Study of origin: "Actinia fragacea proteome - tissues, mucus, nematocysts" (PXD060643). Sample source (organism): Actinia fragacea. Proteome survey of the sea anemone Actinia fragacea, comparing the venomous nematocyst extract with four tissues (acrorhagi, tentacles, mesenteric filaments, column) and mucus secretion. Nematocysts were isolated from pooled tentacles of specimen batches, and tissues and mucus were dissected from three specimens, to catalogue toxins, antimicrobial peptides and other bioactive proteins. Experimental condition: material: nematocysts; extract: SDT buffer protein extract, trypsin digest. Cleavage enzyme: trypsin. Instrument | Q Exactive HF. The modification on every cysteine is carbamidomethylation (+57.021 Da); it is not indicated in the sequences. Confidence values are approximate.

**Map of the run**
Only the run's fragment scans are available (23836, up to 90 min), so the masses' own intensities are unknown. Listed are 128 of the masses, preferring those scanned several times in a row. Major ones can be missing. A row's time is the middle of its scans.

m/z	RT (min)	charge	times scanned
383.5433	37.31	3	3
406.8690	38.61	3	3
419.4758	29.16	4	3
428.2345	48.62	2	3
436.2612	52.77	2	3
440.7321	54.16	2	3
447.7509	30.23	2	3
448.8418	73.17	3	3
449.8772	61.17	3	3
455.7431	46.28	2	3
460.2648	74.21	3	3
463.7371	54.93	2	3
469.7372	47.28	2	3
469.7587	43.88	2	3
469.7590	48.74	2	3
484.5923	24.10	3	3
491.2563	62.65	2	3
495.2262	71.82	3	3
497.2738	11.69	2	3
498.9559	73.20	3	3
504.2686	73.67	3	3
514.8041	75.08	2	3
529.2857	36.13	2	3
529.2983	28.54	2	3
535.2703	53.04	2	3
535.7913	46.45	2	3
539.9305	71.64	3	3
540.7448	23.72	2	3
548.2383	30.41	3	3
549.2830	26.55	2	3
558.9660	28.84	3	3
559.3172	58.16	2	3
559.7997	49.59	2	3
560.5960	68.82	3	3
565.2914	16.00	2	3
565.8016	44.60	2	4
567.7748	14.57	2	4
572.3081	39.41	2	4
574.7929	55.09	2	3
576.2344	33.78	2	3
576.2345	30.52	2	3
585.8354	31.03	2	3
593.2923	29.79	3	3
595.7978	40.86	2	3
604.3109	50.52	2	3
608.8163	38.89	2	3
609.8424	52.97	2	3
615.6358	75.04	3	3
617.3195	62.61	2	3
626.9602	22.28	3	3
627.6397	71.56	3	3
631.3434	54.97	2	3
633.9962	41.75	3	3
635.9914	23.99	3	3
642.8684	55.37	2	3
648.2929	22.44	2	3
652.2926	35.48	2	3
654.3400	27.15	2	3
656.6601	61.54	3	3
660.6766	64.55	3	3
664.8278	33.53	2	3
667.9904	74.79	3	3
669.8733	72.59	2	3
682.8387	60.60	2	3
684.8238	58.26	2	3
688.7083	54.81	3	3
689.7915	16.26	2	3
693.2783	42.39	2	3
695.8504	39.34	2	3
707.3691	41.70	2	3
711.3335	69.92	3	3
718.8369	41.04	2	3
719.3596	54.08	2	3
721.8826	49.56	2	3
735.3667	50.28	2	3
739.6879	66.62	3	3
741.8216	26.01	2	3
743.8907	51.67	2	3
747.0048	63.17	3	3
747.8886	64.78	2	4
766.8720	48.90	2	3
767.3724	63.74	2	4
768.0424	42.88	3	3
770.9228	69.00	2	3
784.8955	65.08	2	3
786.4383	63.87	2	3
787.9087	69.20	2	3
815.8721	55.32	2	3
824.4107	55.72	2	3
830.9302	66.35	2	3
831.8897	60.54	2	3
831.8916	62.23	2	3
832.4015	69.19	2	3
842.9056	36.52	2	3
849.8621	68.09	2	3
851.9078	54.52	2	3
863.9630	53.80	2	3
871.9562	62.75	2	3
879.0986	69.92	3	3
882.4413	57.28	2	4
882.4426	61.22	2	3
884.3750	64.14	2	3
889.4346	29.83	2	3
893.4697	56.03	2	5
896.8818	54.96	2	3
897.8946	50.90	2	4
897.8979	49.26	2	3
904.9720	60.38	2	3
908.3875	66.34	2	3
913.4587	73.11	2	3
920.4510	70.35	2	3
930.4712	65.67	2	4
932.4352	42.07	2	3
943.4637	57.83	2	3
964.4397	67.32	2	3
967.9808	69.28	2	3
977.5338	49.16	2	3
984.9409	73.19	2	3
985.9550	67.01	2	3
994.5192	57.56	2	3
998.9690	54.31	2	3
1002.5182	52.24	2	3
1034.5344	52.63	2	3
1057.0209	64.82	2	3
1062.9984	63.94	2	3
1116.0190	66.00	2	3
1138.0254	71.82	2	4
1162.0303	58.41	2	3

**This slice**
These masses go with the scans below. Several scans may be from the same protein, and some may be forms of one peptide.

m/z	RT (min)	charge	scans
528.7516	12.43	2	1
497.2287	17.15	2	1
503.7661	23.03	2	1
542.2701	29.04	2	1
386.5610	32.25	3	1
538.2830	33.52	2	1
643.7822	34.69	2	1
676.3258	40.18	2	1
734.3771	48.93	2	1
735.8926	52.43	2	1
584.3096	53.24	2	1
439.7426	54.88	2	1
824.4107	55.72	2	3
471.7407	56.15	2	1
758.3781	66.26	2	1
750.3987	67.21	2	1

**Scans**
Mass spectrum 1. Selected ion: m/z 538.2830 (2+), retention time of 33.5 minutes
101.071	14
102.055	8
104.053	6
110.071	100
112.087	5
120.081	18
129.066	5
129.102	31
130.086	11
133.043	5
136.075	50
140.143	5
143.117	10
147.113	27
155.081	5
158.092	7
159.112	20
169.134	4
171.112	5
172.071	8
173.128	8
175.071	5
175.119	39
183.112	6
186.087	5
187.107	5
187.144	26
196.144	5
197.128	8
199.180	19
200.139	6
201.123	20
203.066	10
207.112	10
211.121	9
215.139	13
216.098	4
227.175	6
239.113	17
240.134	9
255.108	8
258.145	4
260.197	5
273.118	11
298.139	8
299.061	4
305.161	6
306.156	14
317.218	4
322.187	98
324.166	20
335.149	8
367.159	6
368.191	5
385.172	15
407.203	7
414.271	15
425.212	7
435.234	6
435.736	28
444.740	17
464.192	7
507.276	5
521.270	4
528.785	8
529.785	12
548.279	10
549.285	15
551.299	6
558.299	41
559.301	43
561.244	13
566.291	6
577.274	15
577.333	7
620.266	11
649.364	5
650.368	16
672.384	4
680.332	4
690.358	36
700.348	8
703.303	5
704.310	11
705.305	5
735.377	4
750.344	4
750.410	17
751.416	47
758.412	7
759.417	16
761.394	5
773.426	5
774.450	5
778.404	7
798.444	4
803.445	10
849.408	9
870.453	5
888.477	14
Best hit: GNTIILECR
Reliability: 0.90
Peaks accounted for: imm. E 102.055; imm. R-NH3 112.087; imm. C(cam) 133.043; y1-NH3 158.092; b2 172.071; y1 175.119; b3-H2O 255.108; b3 273.118; y2 335.149; b4-H2O 368.191; y3 464.192; y4 577.274; y5 690.358; y6 803.445
Likely also present: SVHTVIDFR (2+, m/z 537.29): b2 187.107; y2 322.187; b3 324.166; b4 425.212; y5 649.364; y6 750.410

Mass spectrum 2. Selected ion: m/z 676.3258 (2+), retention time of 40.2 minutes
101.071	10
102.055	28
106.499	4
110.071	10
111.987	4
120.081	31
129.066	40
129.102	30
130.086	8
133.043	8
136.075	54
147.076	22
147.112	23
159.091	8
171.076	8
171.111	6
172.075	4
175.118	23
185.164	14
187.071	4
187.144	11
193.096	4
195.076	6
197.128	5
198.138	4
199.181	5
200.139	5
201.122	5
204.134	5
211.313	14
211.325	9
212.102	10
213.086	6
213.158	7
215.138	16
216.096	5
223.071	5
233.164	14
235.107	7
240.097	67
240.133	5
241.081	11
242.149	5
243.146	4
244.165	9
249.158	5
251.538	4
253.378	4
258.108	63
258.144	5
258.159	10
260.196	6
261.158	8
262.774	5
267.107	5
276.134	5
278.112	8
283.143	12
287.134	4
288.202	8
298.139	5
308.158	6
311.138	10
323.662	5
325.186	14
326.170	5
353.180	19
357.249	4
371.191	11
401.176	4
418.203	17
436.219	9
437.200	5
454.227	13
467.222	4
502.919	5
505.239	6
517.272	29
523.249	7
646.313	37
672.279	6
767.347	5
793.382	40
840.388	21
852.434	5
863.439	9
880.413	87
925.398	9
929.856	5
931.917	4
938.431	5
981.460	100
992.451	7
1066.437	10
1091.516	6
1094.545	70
Best hit: EQLTSFEVNER
Reliability: 0.99
Peaks accounted for: imm. Q 101.071; a1 102.055; imm. F 120.081; y1 175.118; internal LT-CO 187.144; internal LT-H2O 197.128; internal LT 215.138; internal SF 235.107; b2-H2O 240.097; b2-NH3 241.081; internal QL 242.149; b2 258.108; y2-NH3 287.134; y5 2+ 323.662; b3-H2O 353.180; b3 371.191; y3-NH3 401.176; y3 418.203; b4-H2O 454.227; y4 517.272; y5 646.313; y6 793.382; y7 880.413; y8 981.460; y9 1094.545

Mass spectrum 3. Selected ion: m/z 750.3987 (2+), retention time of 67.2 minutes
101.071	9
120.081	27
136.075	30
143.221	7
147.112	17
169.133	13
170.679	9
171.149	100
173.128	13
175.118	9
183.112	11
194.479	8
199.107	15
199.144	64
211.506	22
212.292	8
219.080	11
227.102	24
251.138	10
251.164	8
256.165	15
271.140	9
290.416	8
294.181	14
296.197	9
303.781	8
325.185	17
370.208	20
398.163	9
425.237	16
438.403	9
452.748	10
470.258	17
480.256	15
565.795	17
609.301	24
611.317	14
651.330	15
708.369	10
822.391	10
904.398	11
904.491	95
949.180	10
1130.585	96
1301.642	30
Best hit: VVGNPEPVVEWFK
Reliability: 0.99
Peaks accounted for: imm. F 120.081; y1 147.112; a2 171.149; internal PE-CO 199.107; b2 199.144; internal PE 227.102; b3 256.165; internal VGN 271.140; y2 294.181; internal PVV 296.197; b4 370.208; internal GNPE 398.163; internal EPVV 425.237; y7 2+ 452.748; y3 480.256; y9 2+ 565.795; y4 609.301; internal PVVEW 611.317; y11 2+ 651.330; y5 708.369; y7 904.491; y9 1130.585; y11 1301.642

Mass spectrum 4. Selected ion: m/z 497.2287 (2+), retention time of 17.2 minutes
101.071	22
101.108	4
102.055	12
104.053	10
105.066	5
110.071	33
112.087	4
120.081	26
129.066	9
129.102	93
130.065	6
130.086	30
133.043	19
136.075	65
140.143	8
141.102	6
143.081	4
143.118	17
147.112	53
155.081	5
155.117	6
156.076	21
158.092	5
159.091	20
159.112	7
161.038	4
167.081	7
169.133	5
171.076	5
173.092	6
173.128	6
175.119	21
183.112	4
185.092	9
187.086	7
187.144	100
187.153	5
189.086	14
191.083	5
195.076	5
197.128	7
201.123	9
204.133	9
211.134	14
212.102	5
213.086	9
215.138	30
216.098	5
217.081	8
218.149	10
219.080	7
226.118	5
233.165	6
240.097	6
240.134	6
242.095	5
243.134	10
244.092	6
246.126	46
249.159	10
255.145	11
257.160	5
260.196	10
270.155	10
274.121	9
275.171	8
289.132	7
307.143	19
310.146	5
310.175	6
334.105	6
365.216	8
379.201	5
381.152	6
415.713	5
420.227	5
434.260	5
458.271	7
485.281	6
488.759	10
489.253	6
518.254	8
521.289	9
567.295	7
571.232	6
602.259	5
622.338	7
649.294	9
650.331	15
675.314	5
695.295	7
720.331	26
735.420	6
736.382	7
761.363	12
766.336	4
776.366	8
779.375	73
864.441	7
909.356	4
Best hit: CIAMNEAGK
Reliability: 0.99
Peaks accounted for: imm. K 101.108; imm. E 102.055; imm. M 104.053; y1-H2O 129.102; y1-NH3 130.086; a1 133.043; y1 147.112; y2 204.133; a2 246.126; y3-H2O 257.160; b2 274.121; y3 275.171; y5 518.254; y6 649.294; y7 720.331

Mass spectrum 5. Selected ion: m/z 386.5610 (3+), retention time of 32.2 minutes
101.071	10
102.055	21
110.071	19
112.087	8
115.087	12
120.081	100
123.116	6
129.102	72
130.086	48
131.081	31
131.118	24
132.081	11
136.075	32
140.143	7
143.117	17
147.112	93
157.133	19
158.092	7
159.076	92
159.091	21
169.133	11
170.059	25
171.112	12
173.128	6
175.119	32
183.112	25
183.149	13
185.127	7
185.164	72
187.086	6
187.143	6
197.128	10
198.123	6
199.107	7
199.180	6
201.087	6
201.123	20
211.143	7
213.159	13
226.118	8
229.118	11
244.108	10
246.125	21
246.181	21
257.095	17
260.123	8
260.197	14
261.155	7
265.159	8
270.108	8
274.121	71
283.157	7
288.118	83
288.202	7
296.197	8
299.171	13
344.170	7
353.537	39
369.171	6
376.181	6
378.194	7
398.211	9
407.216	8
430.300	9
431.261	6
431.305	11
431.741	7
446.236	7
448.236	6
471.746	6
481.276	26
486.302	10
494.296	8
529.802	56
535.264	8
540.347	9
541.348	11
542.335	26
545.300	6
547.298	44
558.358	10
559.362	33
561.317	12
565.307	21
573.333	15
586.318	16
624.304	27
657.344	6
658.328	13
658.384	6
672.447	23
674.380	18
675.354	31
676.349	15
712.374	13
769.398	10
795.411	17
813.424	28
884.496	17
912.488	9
Best hit: VPVRPDFTVK
Reliability: 0.99
Peaks accounted for: imm. R-NH3 112.087; imm. F 120.081; y1-H2O 129.102; y1-NH3 130.086; y1 147.112; a2 169.133; b2 197.128; y2 246.181; b3 296.197; y9 3+ 353.537; y7 2+ 431.741; b8-NH3 2+ 448.236; y8 2+ 481.276; y4 494.296; y9 2+ 529.802; internal PVRPD 565.307; internal PVRPDF 712.374; a8 884.496; b8 912.488

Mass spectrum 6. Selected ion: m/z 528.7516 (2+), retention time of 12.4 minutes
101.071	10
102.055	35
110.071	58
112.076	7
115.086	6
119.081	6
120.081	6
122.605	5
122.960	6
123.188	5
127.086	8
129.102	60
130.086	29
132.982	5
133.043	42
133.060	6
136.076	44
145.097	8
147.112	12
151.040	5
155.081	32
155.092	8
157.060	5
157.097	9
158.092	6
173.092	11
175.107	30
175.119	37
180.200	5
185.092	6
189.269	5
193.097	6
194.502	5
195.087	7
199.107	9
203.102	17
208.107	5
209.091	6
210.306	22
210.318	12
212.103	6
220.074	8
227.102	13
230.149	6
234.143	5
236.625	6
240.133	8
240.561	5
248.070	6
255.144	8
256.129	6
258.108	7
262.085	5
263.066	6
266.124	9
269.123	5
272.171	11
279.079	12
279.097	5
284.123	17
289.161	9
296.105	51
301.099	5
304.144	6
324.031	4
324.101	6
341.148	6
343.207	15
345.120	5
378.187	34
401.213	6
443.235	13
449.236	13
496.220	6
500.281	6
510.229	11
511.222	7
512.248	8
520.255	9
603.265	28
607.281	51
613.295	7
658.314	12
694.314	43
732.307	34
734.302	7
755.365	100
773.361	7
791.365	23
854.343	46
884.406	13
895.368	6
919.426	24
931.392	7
Best hit: ATEPEGEAPR
Reliability: 0.99
Peaks accounted for: imm. E 102.055; a2 145.097; b2-H2O 155.081; y1-NH3 158.092; b2 173.092; y1 175.119; y2-NH3 255.144; internal GEA 258.108; y2 272.171; b3-H2O 284.123; y3 343.207; y7 2+ 378.187; y5-NH3 512.248; y6 658.314; y7 755.365; y8 884.406

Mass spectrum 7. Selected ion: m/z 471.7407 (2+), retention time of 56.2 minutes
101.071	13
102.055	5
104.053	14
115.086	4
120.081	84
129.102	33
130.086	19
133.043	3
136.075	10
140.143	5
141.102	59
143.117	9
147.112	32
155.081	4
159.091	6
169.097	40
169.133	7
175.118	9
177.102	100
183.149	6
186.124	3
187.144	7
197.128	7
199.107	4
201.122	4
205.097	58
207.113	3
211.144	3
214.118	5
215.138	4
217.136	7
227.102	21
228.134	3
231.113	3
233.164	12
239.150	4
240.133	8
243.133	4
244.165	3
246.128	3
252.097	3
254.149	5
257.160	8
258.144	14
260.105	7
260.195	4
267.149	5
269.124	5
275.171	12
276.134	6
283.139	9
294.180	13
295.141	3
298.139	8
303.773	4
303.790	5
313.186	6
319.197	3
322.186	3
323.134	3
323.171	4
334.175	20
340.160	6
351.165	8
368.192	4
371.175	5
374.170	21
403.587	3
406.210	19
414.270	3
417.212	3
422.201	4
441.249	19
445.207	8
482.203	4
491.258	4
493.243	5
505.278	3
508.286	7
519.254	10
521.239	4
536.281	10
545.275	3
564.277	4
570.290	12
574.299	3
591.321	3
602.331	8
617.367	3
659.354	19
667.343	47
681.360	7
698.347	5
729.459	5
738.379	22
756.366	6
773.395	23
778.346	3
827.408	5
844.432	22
Best hit: GFAPEFFK
Reliability: 0.99
Peaks accounted for: imm. E 102.055; imm. F 120.081; y1-H2O 129.102; y1-NH3 130.086; y1 147.112; a2 177.102; b2 205.097; b3 276.134; y2 294.180; internal APE 298.139; y5 2+ 334.175; internal PEF 374.170; y3 441.249; internal FAPE 445.207; internal PEFF 521.239; y4 570.290; y5 667.343; y6 738.379; b7-H2O 778.346

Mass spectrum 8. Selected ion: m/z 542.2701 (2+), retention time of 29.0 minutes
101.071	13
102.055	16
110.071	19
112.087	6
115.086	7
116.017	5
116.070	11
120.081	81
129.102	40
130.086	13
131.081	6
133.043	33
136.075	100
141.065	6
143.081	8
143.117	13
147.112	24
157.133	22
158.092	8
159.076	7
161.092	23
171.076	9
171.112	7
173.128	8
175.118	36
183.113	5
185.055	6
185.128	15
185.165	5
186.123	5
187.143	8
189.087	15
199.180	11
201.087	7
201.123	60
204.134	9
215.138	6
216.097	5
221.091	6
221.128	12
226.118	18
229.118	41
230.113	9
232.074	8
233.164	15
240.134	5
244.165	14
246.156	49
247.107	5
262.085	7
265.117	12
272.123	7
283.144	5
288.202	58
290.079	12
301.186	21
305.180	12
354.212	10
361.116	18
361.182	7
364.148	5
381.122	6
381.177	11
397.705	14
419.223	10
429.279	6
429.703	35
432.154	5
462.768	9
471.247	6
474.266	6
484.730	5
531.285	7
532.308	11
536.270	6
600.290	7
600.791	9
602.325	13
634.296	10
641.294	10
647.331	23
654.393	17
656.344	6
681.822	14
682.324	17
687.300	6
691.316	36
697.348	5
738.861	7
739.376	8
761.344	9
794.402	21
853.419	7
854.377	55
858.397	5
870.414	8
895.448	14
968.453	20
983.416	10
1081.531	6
Best hit: TSTFDINTGK
Reliability: 0.99
Peaks accounted for: imm. F 120.081; y1-H2O 129.102; y1-NH3 130.086; y1 147.112; a2 161.092; b2-H2O 171.076; y2-H2O 186.123; b2 189.087; y2 204.134; b3-H2O 272.123; y3 305.180; y7 2+ 397.705; y4 419.223; y5 532.308; y6 647.331; b7-H2O 761.344; y7 794.402; y8 895.448

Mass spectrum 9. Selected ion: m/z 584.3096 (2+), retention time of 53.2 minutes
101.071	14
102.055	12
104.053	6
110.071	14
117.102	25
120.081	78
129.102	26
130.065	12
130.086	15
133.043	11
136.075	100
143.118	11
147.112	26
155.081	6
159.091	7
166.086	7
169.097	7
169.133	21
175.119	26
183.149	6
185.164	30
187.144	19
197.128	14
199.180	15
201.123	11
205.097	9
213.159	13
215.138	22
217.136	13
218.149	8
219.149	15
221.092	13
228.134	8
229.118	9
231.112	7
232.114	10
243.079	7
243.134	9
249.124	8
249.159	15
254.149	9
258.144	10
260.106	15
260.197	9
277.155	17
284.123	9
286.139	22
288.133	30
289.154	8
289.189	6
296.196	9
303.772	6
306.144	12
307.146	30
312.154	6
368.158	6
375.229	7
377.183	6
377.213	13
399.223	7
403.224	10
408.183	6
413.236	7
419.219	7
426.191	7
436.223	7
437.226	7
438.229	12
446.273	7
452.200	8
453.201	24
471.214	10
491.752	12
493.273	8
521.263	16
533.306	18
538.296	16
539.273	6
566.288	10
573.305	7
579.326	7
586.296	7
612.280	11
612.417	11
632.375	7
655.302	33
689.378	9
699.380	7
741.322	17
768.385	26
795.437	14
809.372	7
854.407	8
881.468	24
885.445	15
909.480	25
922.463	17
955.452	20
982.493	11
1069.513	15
Best hit: DGILLYDTTR with an M+1 precursor
Reliability: 0.75
Peaks accounted for: imm. Y 136.075; y1 175.119; a3 258.144; b3 286.139; y3 377.213; b4 399.223; y5 655.302; y6 768.385; y7 881.468

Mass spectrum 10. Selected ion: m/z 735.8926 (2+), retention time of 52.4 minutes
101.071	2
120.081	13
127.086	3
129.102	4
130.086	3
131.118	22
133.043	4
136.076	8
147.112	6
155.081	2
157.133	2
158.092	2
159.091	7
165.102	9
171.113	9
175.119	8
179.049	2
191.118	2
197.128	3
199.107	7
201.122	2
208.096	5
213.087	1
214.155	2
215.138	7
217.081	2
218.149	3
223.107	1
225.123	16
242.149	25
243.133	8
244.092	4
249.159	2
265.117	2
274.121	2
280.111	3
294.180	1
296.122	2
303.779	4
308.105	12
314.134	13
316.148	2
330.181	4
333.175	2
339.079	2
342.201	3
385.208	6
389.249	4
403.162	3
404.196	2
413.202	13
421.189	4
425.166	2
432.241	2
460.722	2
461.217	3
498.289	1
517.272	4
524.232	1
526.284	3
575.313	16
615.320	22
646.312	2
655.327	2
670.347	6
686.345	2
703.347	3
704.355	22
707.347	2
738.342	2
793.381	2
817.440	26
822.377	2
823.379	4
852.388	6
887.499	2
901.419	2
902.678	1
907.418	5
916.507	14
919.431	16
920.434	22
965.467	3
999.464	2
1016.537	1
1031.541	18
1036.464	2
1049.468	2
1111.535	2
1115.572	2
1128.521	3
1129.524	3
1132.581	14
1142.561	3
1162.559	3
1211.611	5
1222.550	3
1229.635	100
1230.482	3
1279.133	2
Best hit: LQPTDVIEGETIR
Reliability: 0.99
Peaks accounted for: imm. Q 101.071; y1-NH3 158.092; internal PT-CO 171.113; y1 175.119; internal TI-H2O 197.128; internal PT 199.107; a2 214.155; internal TI 215.138; internal TD 217.081; b2-NH3 225.123; b2 242.149; internal IE 243.133; internal PTD-H2O 296.122; internal PTD 314.134; internal TDV 316.148; internal VIE 342.201; y3 389.249; internal PTDV 413.202; internal PTDVI 526.284; y5 575.313; y11 2+ 615.320; internal PTDVIE 655.327; y12-H2O 2+ 670.347; y6-H2O 686.345; y6 704.355; y7 817.440; y8 916.507; y9 1031.541; y10 1132.581; y11 1229.635

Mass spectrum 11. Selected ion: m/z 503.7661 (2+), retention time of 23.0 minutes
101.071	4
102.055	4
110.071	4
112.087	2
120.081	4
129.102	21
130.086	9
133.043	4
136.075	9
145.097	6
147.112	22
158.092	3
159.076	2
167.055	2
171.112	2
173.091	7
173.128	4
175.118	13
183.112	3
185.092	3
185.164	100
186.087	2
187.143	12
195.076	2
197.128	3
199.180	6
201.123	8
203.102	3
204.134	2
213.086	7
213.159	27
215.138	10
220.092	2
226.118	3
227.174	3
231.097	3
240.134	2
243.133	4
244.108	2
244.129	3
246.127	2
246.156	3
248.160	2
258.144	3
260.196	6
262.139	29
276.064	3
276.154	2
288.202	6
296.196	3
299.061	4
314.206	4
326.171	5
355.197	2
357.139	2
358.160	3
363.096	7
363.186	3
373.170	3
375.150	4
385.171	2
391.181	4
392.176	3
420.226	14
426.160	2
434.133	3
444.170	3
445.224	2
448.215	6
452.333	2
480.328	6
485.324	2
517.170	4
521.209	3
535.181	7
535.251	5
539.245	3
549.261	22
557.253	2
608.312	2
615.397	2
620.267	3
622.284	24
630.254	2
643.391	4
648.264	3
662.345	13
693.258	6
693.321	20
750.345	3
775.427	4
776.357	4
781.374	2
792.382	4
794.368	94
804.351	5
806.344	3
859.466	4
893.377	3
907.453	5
Best hit: ETIITASDR with an M+1 precursor
Reliability: 0.90
Peaks accounted for: a1 102.055; imm. R-NH3 112.087; y1-NH3 158.092; y1 175.118; a2 203.102; b2-H2O 213.086; b2 231.097; b3-H2O 326.171; y4 448.215; y5 549.261; y6 662.345; y7 775.427

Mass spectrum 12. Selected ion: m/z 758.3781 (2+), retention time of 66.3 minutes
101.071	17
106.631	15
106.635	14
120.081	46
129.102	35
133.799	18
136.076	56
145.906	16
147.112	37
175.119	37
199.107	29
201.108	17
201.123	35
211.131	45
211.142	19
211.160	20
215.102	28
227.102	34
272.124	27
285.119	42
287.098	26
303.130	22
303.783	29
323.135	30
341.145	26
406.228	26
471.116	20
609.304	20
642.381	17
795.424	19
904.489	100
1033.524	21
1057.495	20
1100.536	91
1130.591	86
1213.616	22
Best hit: VDGNPEPVVEWFK
Reliability: 0.99
Peaks accounted for: imm. F 120.081; y1-H2O 129.102; y1 147.112; b2 215.102; b3 272.124; internal DGN 287.098; internal NPE-H2O 323.135; internal NPE 341.145; y4 609.304; y7 904.489; y8 1033.524; y9 1130.591

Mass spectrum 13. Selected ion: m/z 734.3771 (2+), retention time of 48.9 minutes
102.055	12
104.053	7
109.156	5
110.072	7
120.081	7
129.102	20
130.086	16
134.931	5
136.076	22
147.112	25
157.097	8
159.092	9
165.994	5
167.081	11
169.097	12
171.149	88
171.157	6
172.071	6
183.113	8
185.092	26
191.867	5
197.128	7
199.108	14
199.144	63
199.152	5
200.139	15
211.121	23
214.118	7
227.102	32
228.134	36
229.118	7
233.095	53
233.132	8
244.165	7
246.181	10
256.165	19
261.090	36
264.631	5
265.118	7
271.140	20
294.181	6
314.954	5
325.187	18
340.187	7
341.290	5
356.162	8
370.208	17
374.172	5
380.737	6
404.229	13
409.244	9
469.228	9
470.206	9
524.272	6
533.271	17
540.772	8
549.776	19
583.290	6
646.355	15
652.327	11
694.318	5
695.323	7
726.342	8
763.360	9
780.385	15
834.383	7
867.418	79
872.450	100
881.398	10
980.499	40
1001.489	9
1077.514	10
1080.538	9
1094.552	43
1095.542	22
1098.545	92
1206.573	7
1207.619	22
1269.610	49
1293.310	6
Best hit: VVGNPEPEIEWAK
Reliability: 0.99
Peaks accounted for: imm. E 102.055; y1-H2O 129.102; y1-NH3 130.086; y1 147.112; imm. W 159.092; a2 171.149; b2 199.144; y2-H2O 200.139; b3 256.165; internal VGN 271.140; internal PEI 340.187; b4 370.208; y3 404.229; internal EPEI 469.228; y4 533.271; y9-H2O 2+ 540.772; y9 2+ 549.776; y5 646.355; internal PEPEIE 695.323; internal PEIEWA 726.342; y7 872.450; y8 1001.489; y9-H2O 1080.538; y9 1098.545; y11 1269.610

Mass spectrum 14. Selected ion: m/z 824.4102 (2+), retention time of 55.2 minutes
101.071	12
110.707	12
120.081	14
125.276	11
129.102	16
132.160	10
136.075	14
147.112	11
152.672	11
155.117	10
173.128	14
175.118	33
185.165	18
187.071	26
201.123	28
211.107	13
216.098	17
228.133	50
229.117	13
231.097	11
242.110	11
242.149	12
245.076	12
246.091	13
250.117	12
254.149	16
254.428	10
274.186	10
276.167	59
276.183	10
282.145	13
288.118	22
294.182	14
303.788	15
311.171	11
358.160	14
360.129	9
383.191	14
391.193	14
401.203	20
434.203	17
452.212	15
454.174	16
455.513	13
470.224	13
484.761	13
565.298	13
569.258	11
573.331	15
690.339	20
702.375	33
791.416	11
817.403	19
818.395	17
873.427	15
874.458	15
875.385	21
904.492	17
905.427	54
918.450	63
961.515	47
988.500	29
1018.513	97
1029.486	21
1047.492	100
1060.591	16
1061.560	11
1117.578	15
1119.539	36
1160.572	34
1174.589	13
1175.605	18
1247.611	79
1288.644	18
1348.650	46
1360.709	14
Best hit: EGLTSLETDEGEIVR
Reliability: 0.99
Peaks accounted for: y1 175.118; b2 187.071; y2 274.186; b3-H2O 282.145; b4-H2O 383.191; b4 401.203; b5-H2O 470.224; y5 573.331; y6 702.375; y7 817.403; y8 918.450; y9-H2O 1029.486; y9 1047.492; y10 1160.572; y11 1247.611; y12 1348.650
Likely also present: INMNGVLSQGELDTR (2+, m/z 823.91): b2 228.133; y2 276.167; y3 391.193; y6 690.339; y7 818.395; y8 905.427; y9 1018.513; y10 1117.578; y12 1288.644

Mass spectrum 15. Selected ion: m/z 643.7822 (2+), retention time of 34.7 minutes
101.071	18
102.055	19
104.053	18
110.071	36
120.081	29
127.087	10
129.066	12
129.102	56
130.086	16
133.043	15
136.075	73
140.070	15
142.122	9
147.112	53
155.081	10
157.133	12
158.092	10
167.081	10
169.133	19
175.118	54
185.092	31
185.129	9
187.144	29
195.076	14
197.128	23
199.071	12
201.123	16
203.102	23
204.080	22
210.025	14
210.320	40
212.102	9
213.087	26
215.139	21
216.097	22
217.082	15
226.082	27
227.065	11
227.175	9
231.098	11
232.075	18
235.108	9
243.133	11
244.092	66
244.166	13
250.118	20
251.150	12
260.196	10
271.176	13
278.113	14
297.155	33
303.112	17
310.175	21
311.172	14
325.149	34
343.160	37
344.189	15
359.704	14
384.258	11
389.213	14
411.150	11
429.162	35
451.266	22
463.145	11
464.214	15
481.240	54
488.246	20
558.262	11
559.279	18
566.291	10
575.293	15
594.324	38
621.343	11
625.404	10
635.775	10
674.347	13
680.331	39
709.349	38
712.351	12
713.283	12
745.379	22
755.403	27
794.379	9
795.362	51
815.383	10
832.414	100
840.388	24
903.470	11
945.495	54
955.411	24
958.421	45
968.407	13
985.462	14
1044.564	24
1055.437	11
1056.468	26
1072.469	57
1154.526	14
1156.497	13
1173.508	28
Best hit: ETTDMDIGNYK
Reliability: 0.99
Peaks accounted for: a1 102.055; imm. M 104.053; y1-H2O 129.102; y1-NH3 130.086; imm. Y 136.075; y1 147.112; a2 203.102; b2-H2O 213.087; b2 231.098; y2 310.175; b4-H2O 429.162; internal TDMD 463.145; y4-NH3 464.214; y4 481.240; y5 594.324; y6 709.349; y7 840.388; y8 955.411; y9 1056.468

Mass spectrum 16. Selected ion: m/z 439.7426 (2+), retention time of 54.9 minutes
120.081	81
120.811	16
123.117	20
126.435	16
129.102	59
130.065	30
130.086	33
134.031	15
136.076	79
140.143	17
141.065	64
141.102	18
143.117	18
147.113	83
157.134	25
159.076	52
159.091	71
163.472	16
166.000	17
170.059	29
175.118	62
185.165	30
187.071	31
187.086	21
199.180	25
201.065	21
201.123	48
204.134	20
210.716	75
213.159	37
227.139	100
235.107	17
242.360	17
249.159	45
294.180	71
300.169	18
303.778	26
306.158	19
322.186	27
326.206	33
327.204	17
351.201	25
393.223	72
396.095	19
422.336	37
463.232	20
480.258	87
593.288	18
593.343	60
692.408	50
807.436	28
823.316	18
Best hit: ADVIWFK
Reliability: 0.99
Peaks accounted for: imm. F 120.081; y1-H2O 129.102; y1-NH3 130.086; y1 147.113; a2 159.076; imm. W 159.091; b2 187.071; y2 294.180; y3-NH3 463.232; y3 480.258; y4 593.343; y5 692.408; y6 807.436

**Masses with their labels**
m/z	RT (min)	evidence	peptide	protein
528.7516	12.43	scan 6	ATEPEGEAPR	Titin-like isoform X3 (A0A6P8HDK5)
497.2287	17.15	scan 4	CIAMNEAGK	Titin-like isoform X3 (A0A6P8HDK5)
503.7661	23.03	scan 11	ETIITASDR with an M+1 precursor	Titin-like isoform X3 (A0A6P8HDK5)
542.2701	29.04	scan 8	TSTFDINTGK	Titin-like isoform X3 (A0A6P8HDK5)
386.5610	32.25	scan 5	VPVRPDFTVK	Titin-like isoform X3 (A0A6P8HDK5)
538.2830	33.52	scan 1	GNTIILECR	Titin-like isoform X3 (A0A6P8HDK5)
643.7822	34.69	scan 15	ETTDMDIGNYK	Titin-like isoform X3 (A0A6P8HDK5)
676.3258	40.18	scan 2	EQLTSFEVNER	Titin-like isoform X3 (A0A6P8HDK5)
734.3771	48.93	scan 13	VVGNPEPEIEWAK	Titin-like isoform X3 (A0A6P8HDK5)
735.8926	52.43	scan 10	LQPTDVIEGETIR	Titin-like isoform X3 (A0A6P8HDK5)
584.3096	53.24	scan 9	DGILLYDTTR with an M+1 precursor (uncertain)	a variant or close relative of Titin-like isoform X3 (A0A6P8HDK5), if the peptide is right
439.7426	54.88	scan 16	ADVIWFK	a variant or close relative of Titin-like isoform X3 (A0A6P8HDK5)
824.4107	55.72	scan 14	EGLTSLETDEGEIVR	Titin-like isoform X3 (A0A6P8HDK5)
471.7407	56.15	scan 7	GFAPEFFK	Titin-like isoform X3 (A0A6P8HDK5)
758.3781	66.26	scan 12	VDGNPEPVVEWFK	Titin-like isoform X3 (A0A6P8HDK5)
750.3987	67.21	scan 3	VVGNPEPVVEWFK	Titin-like isoform X3 (A0A6P8HDK5)

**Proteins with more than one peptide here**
- Scans 1, 2, 3, 4, 5, 6, 7, 8, 10, 11, 12, 13, 14, 15 and 16: 15 peptides of Titin-like isoform X3 (LOC116288075, A0A6P8HDK5, Actinia tenebrosa) or of its close relatives. Scan 9 may belong here too.